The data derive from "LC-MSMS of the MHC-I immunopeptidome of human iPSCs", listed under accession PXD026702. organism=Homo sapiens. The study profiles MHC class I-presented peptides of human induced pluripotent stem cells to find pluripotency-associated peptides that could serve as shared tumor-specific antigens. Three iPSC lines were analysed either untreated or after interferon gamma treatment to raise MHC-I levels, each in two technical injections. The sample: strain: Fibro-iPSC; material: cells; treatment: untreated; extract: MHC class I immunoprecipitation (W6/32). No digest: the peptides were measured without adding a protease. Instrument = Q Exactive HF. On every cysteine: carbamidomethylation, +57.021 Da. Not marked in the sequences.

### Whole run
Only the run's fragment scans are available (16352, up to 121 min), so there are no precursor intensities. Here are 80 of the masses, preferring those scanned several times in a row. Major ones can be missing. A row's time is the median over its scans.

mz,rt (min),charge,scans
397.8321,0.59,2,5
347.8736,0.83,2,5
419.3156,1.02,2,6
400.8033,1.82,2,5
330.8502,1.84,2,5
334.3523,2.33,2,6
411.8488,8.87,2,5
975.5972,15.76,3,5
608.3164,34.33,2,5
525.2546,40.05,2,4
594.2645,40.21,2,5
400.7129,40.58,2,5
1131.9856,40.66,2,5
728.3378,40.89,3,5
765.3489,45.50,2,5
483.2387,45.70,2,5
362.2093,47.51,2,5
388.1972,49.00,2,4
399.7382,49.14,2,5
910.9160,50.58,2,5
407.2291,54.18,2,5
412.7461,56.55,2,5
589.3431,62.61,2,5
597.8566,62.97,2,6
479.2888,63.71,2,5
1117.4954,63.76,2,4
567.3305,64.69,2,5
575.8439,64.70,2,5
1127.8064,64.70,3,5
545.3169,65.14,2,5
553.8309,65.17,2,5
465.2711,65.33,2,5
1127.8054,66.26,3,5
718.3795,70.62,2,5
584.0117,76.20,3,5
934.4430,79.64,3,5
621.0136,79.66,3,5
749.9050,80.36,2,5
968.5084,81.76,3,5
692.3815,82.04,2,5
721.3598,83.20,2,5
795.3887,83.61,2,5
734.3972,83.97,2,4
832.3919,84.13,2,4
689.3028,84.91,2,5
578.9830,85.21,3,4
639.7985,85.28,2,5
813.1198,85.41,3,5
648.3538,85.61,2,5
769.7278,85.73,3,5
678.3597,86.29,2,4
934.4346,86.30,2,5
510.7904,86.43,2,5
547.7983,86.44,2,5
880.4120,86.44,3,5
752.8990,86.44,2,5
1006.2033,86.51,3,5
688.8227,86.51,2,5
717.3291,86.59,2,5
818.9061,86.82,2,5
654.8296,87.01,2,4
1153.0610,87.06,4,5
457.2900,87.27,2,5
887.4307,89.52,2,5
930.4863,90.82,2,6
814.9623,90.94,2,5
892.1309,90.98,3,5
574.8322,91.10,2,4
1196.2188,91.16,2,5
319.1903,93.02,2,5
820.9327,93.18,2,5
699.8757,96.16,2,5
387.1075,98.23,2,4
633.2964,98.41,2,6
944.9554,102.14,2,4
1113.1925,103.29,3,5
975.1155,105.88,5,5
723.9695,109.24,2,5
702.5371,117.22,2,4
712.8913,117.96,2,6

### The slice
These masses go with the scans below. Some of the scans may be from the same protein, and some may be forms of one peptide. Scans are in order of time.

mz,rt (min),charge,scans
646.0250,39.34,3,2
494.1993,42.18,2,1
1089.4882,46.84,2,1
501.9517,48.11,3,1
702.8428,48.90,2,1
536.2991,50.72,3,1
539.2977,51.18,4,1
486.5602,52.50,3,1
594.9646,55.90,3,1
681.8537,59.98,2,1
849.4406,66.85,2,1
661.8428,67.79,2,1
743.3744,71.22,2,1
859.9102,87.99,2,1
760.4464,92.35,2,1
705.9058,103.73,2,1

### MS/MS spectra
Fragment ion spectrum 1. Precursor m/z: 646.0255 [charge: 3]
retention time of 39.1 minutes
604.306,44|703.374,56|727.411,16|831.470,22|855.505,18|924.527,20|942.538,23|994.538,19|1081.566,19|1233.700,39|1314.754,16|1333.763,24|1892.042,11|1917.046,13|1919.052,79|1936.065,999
Interpreted peaks: y6 at 604.306, y7 at 703.374, b6 at 727.411, y8 at 831.470, b7 at 855.505, b8-H2O at 924.527, b8 at 942.538, y9 at 994.538, y10 at 1081.566, b10 at 1233.700, b11-H2O at 1314.754, prec at 1936.065
Call: (+42.01)-SIRVTQKSYKVSTSGPR
Probability: 90%
Lower-ranked matches: none

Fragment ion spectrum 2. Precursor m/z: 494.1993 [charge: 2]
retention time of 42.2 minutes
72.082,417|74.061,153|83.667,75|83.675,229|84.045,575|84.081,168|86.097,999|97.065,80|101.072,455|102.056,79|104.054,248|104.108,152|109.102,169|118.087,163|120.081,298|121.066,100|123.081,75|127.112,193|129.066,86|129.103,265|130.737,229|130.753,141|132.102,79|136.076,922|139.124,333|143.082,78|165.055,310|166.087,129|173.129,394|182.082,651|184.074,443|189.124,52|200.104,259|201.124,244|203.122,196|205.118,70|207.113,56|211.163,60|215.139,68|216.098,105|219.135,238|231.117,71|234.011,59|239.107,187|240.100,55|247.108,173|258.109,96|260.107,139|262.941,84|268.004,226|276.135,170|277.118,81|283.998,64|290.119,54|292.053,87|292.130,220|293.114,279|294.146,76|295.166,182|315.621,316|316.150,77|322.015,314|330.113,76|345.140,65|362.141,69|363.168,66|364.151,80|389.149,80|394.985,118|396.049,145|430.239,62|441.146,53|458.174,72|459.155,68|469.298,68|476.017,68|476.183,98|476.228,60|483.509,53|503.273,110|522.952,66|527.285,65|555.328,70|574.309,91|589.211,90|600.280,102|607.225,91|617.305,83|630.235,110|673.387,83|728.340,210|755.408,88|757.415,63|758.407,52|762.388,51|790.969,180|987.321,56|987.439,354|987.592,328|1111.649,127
Interpreted peaks: immonium E-H2O at 84.045, immonium Q at 101.072, immonium E at 102.056, immonium M at 104.054, immonium Y at 136.076, y1 at 182.082, b2 at 260.107, y2-H2O at 292.130, y2-NH3 at 293.114, y3-H2O at 363.168, y3-NH3 at 364.151, b3 at 389.149, b4-H2O at 458.174, b4-NH3 at 459.155, b4 at 476.183, b5-H2O at 589.211, b5 at 607.225
Call: MQESMAQY
Probability: 90%
Lower-ranked matches: none

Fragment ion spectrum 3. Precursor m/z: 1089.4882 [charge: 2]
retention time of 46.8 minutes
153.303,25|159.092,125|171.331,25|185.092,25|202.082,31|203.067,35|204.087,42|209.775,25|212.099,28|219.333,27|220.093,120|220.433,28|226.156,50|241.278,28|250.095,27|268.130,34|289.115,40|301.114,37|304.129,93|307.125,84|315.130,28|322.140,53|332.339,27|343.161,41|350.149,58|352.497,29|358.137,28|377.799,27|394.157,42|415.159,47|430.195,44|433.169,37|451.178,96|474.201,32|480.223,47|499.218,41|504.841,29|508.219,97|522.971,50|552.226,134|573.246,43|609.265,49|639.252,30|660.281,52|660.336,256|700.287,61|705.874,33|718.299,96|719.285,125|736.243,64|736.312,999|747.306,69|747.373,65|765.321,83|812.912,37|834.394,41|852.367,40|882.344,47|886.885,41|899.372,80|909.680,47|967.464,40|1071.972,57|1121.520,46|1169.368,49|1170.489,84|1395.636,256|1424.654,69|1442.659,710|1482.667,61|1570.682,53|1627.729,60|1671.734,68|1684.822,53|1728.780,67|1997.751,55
Interpreted peaks: immonium W at 159.092, internal-SP at 185.092, y2-H2O at 202.082, y2-NH3 at 203.067, y2 at 220.093, internal-PK at 226.156, y3-H2O at 289.115, b3-H2O at 304.129, y3 at 307.125, b3 at 322.140, internal-PSTG at 343.161, internal-YW at 350.149, y4 at 394.157, internal-PSTGS at 430.195, y5-H2O at 433.169, y5 at 451.178, a4 at 480.223, b4 at 508.219, y6 at 552.226, b5 at 609.265, y7 at 639.252, internal-PKPSSY at 660.336, y8-H2O at 718.299, y8-NH3 at 719.285, y8 at 736.312, b7-H2O at 765.321, y9-NH3 at 882.344, y9 at 899.372, y12 at 1170.489, y14 at 1395.636, b13-H2O at 1424.654, b13 at 1442.659, y15 at 1482.667
Call: ASYWTSSPKPSSYPSTGSSSN
Probability: 99%
Lower-ranked matches: none

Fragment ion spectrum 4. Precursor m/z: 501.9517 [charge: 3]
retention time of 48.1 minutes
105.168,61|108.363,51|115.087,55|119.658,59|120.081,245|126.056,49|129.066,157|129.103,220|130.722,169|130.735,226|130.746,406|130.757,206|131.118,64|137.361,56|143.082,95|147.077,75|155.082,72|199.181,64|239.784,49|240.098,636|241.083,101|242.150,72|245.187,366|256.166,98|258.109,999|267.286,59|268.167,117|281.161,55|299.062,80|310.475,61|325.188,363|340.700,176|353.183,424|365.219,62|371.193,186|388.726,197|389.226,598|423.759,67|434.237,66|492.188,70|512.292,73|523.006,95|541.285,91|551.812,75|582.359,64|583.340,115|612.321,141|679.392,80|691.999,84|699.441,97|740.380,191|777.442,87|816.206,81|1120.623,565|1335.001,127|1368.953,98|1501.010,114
Interpreted peaks: a2 at 115.087, y2^2 at 129.066, b2 at 143.082, b3 at 256.166, y10^2 at 512.292, y5 at 541.285, y11-H2O^2 at 551.812, y6 at 612.321, y7 at 740.380, y11 at 1120.623
Call: AALQPGLIQAGARHT
Probability: 99%
Lower-ranked matches: none

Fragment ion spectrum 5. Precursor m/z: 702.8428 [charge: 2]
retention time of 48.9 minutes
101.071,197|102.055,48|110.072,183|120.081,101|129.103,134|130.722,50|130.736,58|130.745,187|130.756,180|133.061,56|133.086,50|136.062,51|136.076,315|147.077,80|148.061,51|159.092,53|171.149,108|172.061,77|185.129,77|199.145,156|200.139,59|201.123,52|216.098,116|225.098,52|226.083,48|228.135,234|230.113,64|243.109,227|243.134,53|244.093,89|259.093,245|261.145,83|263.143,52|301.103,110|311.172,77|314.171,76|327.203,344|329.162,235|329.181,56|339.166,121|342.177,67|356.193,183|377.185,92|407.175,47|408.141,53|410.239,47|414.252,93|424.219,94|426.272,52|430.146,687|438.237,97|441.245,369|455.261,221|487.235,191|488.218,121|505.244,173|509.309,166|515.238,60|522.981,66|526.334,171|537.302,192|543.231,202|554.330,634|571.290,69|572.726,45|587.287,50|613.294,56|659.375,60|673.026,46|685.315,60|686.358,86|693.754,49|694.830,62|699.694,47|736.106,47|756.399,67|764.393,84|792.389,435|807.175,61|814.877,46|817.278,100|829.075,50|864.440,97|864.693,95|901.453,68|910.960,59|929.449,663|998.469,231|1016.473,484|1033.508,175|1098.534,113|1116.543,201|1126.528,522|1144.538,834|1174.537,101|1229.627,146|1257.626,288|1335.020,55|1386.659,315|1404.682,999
Interpreted peaks: immonium Q at 101.071, immonium E at 102.055, immonium H at 110.072, immonium Y at 136.076, y1 at 148.061, y2-H2O at 243.134, b2 at 259.093, y2 at 261.145, internal-SQL-H2O at 311.172, internal-SQL at 329.181, y8-NH3^2 at 487.235, y5 at 613.294, a6 at 764.393, b6 at 792.389, a7 at 901.453, b7 at 929.449, b8-H2O at 998.469, b8 at 1016.473, a9 at 1116.543, b9-H2O at 1126.528, b9 at 1144.538, a10 at 1229.627, b10 at 1257.626, prec at 1404.682
Call: (+42.01)-TDRYTIHSQLE
Probability: 99%
Lower-ranked matches: none

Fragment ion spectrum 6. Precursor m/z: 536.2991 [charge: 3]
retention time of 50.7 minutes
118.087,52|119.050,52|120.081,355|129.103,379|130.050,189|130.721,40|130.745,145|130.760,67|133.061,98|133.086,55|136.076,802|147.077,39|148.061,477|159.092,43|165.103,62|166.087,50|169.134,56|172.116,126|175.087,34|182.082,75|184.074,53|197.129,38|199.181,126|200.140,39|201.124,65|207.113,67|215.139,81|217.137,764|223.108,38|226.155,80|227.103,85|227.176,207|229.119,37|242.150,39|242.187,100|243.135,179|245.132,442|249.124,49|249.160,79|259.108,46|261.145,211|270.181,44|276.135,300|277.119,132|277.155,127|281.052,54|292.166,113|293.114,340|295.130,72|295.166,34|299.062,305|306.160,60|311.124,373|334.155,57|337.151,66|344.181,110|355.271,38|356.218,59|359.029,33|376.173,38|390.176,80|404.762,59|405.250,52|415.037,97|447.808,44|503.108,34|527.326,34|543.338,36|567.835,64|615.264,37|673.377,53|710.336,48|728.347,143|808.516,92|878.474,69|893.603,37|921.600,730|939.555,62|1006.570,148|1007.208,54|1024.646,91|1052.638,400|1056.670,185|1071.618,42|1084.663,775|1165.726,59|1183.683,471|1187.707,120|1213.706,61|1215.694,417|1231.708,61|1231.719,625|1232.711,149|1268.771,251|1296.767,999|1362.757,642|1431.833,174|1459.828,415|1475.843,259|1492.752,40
Interpreted peaks: y1-H2O at 130.050, immonium Y at 136.076, y1 at 148.061, a2 at 217.137, internal-PK at 226.155, b2 at 245.132, internal-IY-CO at 249.160, internal-IY at 277.155, y2-H2O at 293.114, y2 at 311.124, b3 at 376.173, y9^2 at 567.835, y7 at 878.474, y8 at 1006.570, b10 at 1183.683, y10-H2O at 1213.706, y10 at 1231.719, y10+i at 1232.711, a11 at 1268.771, b11 at 1296.767, y11 at 1362.757, a12 at 1431.833, b12 at 1459.828, y12 at 1475.843
Call: MLMPKKNRIAIYE
Probability: 99%
Lower-ranked matches: none

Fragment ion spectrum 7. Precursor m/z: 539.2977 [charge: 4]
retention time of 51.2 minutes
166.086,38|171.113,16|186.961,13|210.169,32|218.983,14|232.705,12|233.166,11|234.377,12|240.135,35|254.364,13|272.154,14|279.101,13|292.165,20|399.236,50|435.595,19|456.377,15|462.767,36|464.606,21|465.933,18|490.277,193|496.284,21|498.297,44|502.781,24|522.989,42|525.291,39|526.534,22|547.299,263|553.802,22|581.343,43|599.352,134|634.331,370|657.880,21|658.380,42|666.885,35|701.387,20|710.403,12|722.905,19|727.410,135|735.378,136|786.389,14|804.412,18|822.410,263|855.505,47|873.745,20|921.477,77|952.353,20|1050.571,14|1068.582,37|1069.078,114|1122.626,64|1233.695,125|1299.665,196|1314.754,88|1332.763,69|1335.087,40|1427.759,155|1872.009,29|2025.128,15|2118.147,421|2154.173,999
Against scan 1, this peptide measures about 218.11 Da heavier. The peaks in common include that scan's b6, b7 and b10. Moved by the same mass: scan 1's y6 to 822.410 (y8 here), y7 to 921.477 (y9 here), y10 to 1299.665 (y12 here).
Interpreted peaks: y1 at 166.086, internal-YK at 292.165, b3 at 399.236, b8-H2O^2 at 462.767, y4 at 490.277, y10^2 at 525.291, y5 at 547.299, b5-H2O at 581.343, b5 at 599.352, y6 at 634.331, b11-H2O^2 at 657.880, b11^2 at 666.885, b12^2 at 710.403, b6 at 727.410, y7 at 735.378, y8 at 822.410, b7 at 855.505, y9 at 921.477, b10 at 1233.695, y12 at 1299.665, b11-H2O at 1314.754, b11 at 1332.763, y13 at 1427.759, y18 at 2025.128, prec at 2154.173
Call: (+42.01)-SIRVTQKSYKVSTSGPRAF
Probability: 99%
Lower-ranked matches: none

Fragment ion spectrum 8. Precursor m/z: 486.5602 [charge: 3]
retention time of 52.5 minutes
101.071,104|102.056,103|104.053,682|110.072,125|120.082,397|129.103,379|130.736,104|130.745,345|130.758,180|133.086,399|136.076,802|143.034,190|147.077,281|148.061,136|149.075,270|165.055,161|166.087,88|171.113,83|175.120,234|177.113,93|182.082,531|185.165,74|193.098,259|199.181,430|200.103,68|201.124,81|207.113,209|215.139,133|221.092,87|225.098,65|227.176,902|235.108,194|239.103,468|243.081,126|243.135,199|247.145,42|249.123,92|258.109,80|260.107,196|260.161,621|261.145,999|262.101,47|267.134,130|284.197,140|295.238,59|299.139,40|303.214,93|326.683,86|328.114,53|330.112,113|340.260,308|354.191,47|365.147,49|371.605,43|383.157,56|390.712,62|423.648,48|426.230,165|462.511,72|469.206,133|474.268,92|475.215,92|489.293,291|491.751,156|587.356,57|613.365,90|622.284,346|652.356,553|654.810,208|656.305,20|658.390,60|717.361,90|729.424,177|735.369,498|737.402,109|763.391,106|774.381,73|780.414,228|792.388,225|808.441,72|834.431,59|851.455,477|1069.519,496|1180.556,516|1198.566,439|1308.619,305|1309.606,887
Interpreted peaks: immonium Q at 101.071, immonium E at 102.056, immonium M at 104.053, immonium Y at 136.076, y1 at 175.120, b2-NH3 at 243.081, b2 at 260.107, y2 at 303.214, y4^2 at 326.683, y5^2 at 390.712, y6^2 at 426.230, y3 at 489.293, y7^2 at 491.751, y4 at 652.356, y10-H2O^2 at 654.810, y5-NH3 at 763.391, y5 at 780.414, y6-NH3 at 834.431, y6 at 851.455, y8 at 1069.519, y9-H2O at 1180.556, y9 at 1198.566, y10-H2O at 1308.619, y10-NH3 at 1309.606
Call: MQESMAQYWKR
Probability: 99%
Lower-ranked matches: none

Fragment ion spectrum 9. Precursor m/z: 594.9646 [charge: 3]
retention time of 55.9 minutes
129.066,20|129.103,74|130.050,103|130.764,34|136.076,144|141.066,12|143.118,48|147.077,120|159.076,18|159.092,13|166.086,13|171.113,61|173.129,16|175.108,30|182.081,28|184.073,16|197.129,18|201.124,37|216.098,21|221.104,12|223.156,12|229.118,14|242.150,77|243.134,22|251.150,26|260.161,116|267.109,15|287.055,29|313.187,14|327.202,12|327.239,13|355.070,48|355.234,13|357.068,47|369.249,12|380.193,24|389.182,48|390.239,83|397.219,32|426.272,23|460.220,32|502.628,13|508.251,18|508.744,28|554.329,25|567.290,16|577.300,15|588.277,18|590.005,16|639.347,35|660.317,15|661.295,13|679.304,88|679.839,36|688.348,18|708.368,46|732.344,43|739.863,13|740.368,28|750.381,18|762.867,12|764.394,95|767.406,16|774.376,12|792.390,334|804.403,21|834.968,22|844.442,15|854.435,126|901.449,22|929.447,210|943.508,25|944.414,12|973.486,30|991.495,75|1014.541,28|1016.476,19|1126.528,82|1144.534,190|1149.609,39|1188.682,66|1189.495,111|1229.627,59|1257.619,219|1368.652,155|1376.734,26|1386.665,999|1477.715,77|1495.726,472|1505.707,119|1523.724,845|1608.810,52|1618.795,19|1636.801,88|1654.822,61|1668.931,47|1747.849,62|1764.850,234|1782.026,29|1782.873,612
Against scan 5, the neutral mass is about 378.20 Da heavier. The peaks in common include scan 5's b6, b7, b8, b9 and b10. Moved by the same mass: scan 5's y2 to 639.347 (y5 here), y5 to 991.495 (y8 here).
Interpreted peaks: y1-H2O at 129.066, y1-NH3 at 130.050, immonium Y at 136.076, y1 at 147.077, internal-SQ at 216.098, internal-IH-CO at 223.156, y2-H2O at 242.150, y2-NH3 at 243.134, internal-IH at 251.150, y2 at 260.161, internal-EH at 267.109, y3-NH3 at 380.193, y3 at 397.219, y4-H2O at 508.251, b8^2 at 508.744, y5 at 639.347, b5-H2O at 661.295, b5 at 679.304, y6-NH3 at 750.381, a6 at 764.394, y6 at 767.406, b6-H2O at 774.376, b6 at 792.390, y7 at 854.435, a7 at 901.449, b7 at 929.447, y8-H2O at 973.486, y8 at 991.495, b8 at 1016.476, b9-H2O at 1126.528, b9 at 1144.534, a10 at 1229.627, b10 at 1257.619, b11-H2O at 1368.652, b11 at 1386.665, a12 at 1495.726, b12-H2O at 1505.707, b12 at 1523.724, a13 at 1608.810, b13-H2O at 1618.795, b13 at 1636.801, prec at 1782.873
Call: (+42.01)-TDRYTIHSQLEHLQ
Probability: 99%
Lower-ranked matches: none

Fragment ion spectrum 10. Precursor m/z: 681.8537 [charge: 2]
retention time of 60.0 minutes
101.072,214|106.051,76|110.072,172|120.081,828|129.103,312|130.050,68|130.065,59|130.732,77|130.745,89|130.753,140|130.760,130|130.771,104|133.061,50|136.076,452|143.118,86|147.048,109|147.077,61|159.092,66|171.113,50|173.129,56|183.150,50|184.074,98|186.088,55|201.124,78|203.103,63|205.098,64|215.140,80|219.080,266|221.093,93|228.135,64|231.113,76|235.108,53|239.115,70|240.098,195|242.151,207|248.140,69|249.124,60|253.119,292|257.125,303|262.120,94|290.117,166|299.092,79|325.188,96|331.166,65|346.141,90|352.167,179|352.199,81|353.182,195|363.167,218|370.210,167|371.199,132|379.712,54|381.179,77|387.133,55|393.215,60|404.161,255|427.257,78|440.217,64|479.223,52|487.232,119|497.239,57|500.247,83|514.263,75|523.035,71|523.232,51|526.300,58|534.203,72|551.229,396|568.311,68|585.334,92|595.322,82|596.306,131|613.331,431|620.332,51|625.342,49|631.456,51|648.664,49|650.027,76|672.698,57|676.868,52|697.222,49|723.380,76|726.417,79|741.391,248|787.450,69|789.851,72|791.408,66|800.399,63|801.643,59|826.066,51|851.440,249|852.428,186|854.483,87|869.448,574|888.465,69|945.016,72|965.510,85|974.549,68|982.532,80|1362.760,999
Interpreted peaks: a1 at 101.072, y1 at 106.051, immonium F at 120.081, y2-H2O at 235.108, b2-H2O at 239.115, b2-NH3 at 240.098, y2 at 253.119, b2 at 257.125, b3-H2O at 352.199, b3-NH3 at 353.182, y3-H2O at 363.167, b3 at 370.210, y3 at 381.179, b4-NH3 at 440.217, b5-NH3 at 497.239, b5 at 514.263, a6 at 585.334, b6-H2O at 595.322, b6-NH3 at 596.306, b6 at 613.331, b7-H2O at 723.380, b7 at 741.391, b8-H2O at 851.440, b8-NH3 at 852.428, b8 at 869.448, y8-H2O at 888.465, b9-NH3 at 965.510, b9 at 982.532
Call: QQISGVQQIQFS
Probability: 99%
Lower-ranked matches: none

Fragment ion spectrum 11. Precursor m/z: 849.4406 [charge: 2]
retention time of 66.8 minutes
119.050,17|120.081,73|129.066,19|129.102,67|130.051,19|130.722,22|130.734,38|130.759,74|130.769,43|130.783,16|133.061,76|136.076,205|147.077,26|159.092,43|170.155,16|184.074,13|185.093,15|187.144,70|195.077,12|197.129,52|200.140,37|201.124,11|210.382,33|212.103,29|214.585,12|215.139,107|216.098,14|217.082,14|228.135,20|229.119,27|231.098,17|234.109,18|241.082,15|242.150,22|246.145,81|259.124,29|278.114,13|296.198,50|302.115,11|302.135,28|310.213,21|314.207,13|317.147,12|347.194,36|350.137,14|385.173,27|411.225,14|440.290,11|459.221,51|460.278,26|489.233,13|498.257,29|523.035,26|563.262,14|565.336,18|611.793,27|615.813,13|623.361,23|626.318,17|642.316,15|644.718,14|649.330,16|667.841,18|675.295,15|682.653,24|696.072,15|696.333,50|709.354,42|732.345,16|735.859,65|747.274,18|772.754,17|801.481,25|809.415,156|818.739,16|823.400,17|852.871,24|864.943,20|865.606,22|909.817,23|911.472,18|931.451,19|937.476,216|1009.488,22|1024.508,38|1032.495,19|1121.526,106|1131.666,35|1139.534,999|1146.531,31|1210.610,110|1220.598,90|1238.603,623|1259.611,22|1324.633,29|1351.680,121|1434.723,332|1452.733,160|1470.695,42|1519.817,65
Interpreted peaks: y1 at 133.061, internal-LT-CO at 187.144, internal-LT-H2O at 197.129, internal-LS at 201.124, b2-H2O at 212.103, internal-LT at 215.139, internal-QS at 216.098, y2-H2O at 228.135, y2-NH3 at 229.119, internal-QL at 242.150, y2 at 246.145, internal-VLT-H2O at 296.198, internal-SDV at 302.135, internal-VLT at 314.207, y3 at 347.194, y4 at 460.278, y11-NH3^2 at 626.318, b6 at 696.333, b7 at 809.415, b8 at 937.476, b9 at 1024.508, b10-H2O at 1121.526, b10 at 1139.534, a11 at 1210.610, b11-H2O at 1220.598, b11 at 1238.603, b12 at 1351.680, b13-H2O at 1434.723, b13 at 1452.733
Call: TQLSHEIQSDVLTIN
Probability: 95%
Lower-ranked matches: none

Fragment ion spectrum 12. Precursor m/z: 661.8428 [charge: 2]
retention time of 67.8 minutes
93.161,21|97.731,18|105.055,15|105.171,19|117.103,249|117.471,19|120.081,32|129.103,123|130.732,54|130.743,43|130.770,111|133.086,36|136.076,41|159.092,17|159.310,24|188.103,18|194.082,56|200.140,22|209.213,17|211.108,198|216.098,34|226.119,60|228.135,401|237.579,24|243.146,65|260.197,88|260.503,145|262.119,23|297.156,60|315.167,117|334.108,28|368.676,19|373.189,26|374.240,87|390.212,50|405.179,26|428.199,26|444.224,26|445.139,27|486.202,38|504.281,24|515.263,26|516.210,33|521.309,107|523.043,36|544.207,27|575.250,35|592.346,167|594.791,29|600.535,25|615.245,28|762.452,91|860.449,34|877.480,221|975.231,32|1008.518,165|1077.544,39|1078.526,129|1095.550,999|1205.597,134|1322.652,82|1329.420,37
Interpreted peaks: immonium F at 120.081, internal-QS-CO at 188.103, a2 at 200.140, b2-NH3 at 211.108, internal-QS at 216.098, b2 at 228.135, internal-NK at 243.146, y2 at 260.197, internal-FN at 262.119, b3-H2O at 297.156, b3 at 315.167, internal-SMD at 334.108, y3 at 374.240, internal-FNK at 390.212, b4-H2O at 428.199, y4-NH3 at 504.281, y4 at 521.309, b5-NH3 at 544.207, y5 at 592.346, y7 at 762.452, y8-NH3 at 860.449, y8 at 877.480, y9 at 1008.518, y10-H2O at 1077.544, y10-NH3 at 1078.526, y10 at 1095.550, y11-H2O at 1205.597
Call: VQSMDVAAFNKI
Probability: 99%
Lower-ranked matches: none

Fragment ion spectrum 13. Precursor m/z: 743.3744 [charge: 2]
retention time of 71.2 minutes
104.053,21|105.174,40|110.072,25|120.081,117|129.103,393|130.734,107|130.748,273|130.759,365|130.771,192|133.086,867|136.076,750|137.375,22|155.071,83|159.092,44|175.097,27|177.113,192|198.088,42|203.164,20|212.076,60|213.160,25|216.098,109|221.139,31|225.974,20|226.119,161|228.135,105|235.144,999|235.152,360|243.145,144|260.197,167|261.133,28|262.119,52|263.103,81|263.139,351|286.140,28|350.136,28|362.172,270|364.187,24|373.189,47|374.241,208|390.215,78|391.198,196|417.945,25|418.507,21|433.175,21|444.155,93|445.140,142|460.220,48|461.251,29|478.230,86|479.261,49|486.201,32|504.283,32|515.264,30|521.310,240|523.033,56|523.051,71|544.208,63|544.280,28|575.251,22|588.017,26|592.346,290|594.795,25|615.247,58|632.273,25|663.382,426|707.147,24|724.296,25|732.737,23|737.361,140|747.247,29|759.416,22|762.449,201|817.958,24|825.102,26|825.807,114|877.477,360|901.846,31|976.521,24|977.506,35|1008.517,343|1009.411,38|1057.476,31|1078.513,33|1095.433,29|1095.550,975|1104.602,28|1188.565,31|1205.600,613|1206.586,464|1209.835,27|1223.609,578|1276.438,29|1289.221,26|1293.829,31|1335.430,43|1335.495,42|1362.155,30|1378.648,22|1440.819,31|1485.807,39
Against scan 12, the neutral mass is about 163.06 Da heavier. The peaks in common include that scan's y2, y3, y4, y5, y7, y8, y9 and y10. Moved by the same mass: scan 12's b2 to 391.198 (b3 here), b3 to 478.230 (b4 here).
Interpreted peaks: immonium M at 104.053, immonium F at 120.081, immonium Y at 136.076, internal-QS-H2O at 198.088, internal-QS at 216.098, internal-VQ at 228.135, a2 at 235.144, internal-NK at 243.145, y2 at 260.197, internal-FN at 262.119, b2 at 263.139, internal-DVA at 286.140, b3-H2O at 373.189, y3 at 374.241, internal-FNK at 390.215, b3 at 391.198, internal-SMDV at 433.175, b4-H2O at 460.220, internal-AFNK at 461.251, b4 at 478.230, y4-NH3 at 504.283, y4 at 521.310, y5 at 592.346, y6 at 663.382, b6 at 724.296, y7 at 762.449, y8 at 877.477, y9 at 1008.517, y10 at 1095.550, y11-H2O at 1205.600, y11-NH3 at 1206.586, y11 at 1223.609
Call: YVQSMDVAAFNKI
Probability: 99%
Lower-ranked matches: none

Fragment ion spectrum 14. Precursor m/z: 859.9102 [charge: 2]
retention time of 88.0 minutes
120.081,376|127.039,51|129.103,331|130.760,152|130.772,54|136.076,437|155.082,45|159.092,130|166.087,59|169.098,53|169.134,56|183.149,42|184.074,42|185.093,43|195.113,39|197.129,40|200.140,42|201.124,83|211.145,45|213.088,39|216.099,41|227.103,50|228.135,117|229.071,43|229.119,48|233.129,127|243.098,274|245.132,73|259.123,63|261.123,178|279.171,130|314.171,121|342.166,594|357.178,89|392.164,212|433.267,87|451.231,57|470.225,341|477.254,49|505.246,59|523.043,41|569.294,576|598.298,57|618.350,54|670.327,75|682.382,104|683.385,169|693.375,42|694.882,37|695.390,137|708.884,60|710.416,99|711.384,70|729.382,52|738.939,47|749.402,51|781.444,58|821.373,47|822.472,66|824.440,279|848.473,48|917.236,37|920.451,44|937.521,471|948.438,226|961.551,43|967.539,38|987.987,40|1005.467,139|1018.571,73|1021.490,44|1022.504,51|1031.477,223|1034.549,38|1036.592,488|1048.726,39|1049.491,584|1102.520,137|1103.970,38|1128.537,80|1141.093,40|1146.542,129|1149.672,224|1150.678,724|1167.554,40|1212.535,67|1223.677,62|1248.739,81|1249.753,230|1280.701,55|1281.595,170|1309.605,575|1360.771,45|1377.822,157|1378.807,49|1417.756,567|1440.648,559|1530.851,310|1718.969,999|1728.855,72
Interpreted peaks: immonium F at 120.081, immonium Y at 136.076, y1 at 166.087, a2 at 201.124, b2 at 229.119, y2 at 279.171, internal-PYM at 392.164, internal-PYMI at 505.246, y5 at 670.327, a8 at 920.451, b8 at 948.438, a9 at 1021.490, b9-H2O at 1031.477, b9 at 1049.491, b10-H2O at 1128.537, b10 at 1146.542, b11 at 1309.605, b12 at 1440.648
Call: LDYREDGVTPYMIF
Probability: 99%
Lower-ranked matches: none

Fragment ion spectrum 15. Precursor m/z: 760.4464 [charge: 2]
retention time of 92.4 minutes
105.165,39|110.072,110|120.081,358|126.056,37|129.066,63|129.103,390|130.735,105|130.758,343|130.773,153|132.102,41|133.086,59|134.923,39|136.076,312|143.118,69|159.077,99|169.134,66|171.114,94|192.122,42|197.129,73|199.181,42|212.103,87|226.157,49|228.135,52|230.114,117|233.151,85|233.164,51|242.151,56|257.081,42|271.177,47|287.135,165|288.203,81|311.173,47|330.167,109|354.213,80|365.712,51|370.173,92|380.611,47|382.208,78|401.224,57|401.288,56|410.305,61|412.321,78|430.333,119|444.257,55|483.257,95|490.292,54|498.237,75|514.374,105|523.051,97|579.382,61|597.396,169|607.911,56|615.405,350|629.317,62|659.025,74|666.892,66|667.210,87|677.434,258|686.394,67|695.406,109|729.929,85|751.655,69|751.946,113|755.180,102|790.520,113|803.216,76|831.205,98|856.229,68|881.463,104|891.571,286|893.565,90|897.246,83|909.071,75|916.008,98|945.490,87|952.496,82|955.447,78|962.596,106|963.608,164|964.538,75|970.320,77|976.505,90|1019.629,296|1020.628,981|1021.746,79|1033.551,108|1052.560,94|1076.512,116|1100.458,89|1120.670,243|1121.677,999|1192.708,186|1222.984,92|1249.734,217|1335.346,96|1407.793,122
Interpreted peaks: y1 at 132.102, immonium Y at 136.076, a2 at 143.118, b2 at 171.114, internal-TGA-H2O at 212.103, internal-TGA at 230.114, y2-NH3 at 271.177, internal-GTGA at 287.135, y2 at 288.203, b4-H2O at 311.173, b5-H2O at 382.208, y3 at 401.288, b6-H2O at 483.257, y4 at 514.374, b8 at 629.317, y13-NH3^2 at 666.892, y5 at 677.434, b14-NH3^2 at 686.394, prec-NH3^2 at 751.946, y6 at 790.520, y7 at 891.571, y8 at 962.596, y9 at 1019.629, y10 at 1120.670
Call: IGTGATGATLYLLRL
Probability: 99%
Lower-ranked matches: none

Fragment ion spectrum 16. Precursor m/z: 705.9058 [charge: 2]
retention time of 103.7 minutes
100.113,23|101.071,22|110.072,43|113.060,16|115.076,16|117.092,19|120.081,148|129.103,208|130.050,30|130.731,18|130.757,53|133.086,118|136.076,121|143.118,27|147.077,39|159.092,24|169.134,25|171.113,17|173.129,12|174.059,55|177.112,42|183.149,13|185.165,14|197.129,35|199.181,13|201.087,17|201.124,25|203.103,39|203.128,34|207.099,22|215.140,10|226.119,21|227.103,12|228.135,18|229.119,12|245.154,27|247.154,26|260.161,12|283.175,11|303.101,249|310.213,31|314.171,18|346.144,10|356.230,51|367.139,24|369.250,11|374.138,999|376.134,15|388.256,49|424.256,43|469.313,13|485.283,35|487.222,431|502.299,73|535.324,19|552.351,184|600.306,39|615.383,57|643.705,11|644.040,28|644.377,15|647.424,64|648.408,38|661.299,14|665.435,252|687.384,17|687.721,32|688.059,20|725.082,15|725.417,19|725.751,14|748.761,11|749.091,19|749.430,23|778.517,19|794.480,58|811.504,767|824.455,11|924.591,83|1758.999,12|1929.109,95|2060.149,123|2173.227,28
Interpreted peaks: immonium Q at 101.071, y1-NH3 at 130.050, y1 at 147.077, internal-PV-CO at 169.134, b1 at 174.059, internal-PV at 197.129, internal-EA at 201.087, internal-IN at 228.135, y2 at 260.161, b2 at 303.101, internal-IPV at 310.213, internal-EAL at 314.171, a3 at 346.144, internal-INK at 356.230, b3 at 374.138, y3 at 388.256, internal-PVIN at 424.256, internal-INKL at 469.313, b4 at 487.222, y4 at 502.299, internal-PVINK at 552.351, b5 at 600.306, y5 at 615.383, internal-PVINKL at 665.435, y7-NH3 at 794.480, y7 at 811.504, y8 at 924.591
Call: (+42.01)-MEALIPVINKLQ
Probability: 99%
Lower-ranked matches: none

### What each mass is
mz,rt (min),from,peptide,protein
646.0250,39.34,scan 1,(+42.01)-SIRVTQKSYKVSTSGPR,KRT8 (or a close relative)
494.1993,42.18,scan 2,MQESMAQY,GPN1
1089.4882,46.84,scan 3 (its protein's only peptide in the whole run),ASYWTSSPKPSSYPSTGSSSN,TATDN2 (rests on one peptide)
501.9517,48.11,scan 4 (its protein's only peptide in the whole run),AALQPGLIQAGARHT,SPOUT1 (rests on one peptide)
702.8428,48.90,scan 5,(+42.01)-TDRYTIHSQLE,SF3B5
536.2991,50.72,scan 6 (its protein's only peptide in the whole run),MLMPKKNRIAIYE,RPS10 (rests on one peptide)
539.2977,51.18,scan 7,(+42.01)-SIRVTQKSYKVSTSGPRAF,KRT8 (or a close relative)
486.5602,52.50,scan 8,MQESMAQYWKR,GPN1
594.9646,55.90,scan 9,(+42.01)-TDRYTIHSQLEHLQ,SF3B5
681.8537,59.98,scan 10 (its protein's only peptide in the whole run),QQISGVQQIQFS,NFYB (rests on one peptide)
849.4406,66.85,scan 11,TQLSHEIQSDVLTIN,POLR2C
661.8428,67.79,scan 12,VQSMDVAAFNKI,EEF1B2
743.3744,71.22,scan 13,YVQSMDVAAFNKI,EEF1B2
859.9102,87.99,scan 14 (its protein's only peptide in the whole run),LDYREDGVTPYMIF,TPT1 (rests on one peptide)
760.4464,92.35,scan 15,IGTGATGATLYLLRL,NDUFA4
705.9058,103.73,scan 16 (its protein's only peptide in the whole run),(+42.01)-MEALIPVINKLQ,DNM1L (rests on one peptide)

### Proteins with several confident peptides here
- Scans 1 and 7: 2 peptides of Keratin, type II cytoskeletal 8 (KRT8, P05787). These scans cover residues 2-20 of its 483 residues.
- Scans 2 and 8: 2 peptides of GPN-loop GTPase 1 (GPN1, Q9HCN4). These scans cover residues 361-371 of its 374 residues.
- Scans 5 and 9: 2 peptides of Splicing factor 3B subunit 5 (SF3B5, Q9BWJ5). These scans cover residues 2-15 of its 86 residues.
- Scans 12 and 13: 2 peptides of Elongation factor 1-beta (EEF1B2, P24534). These scans cover residues 213-225 of its 225 residues.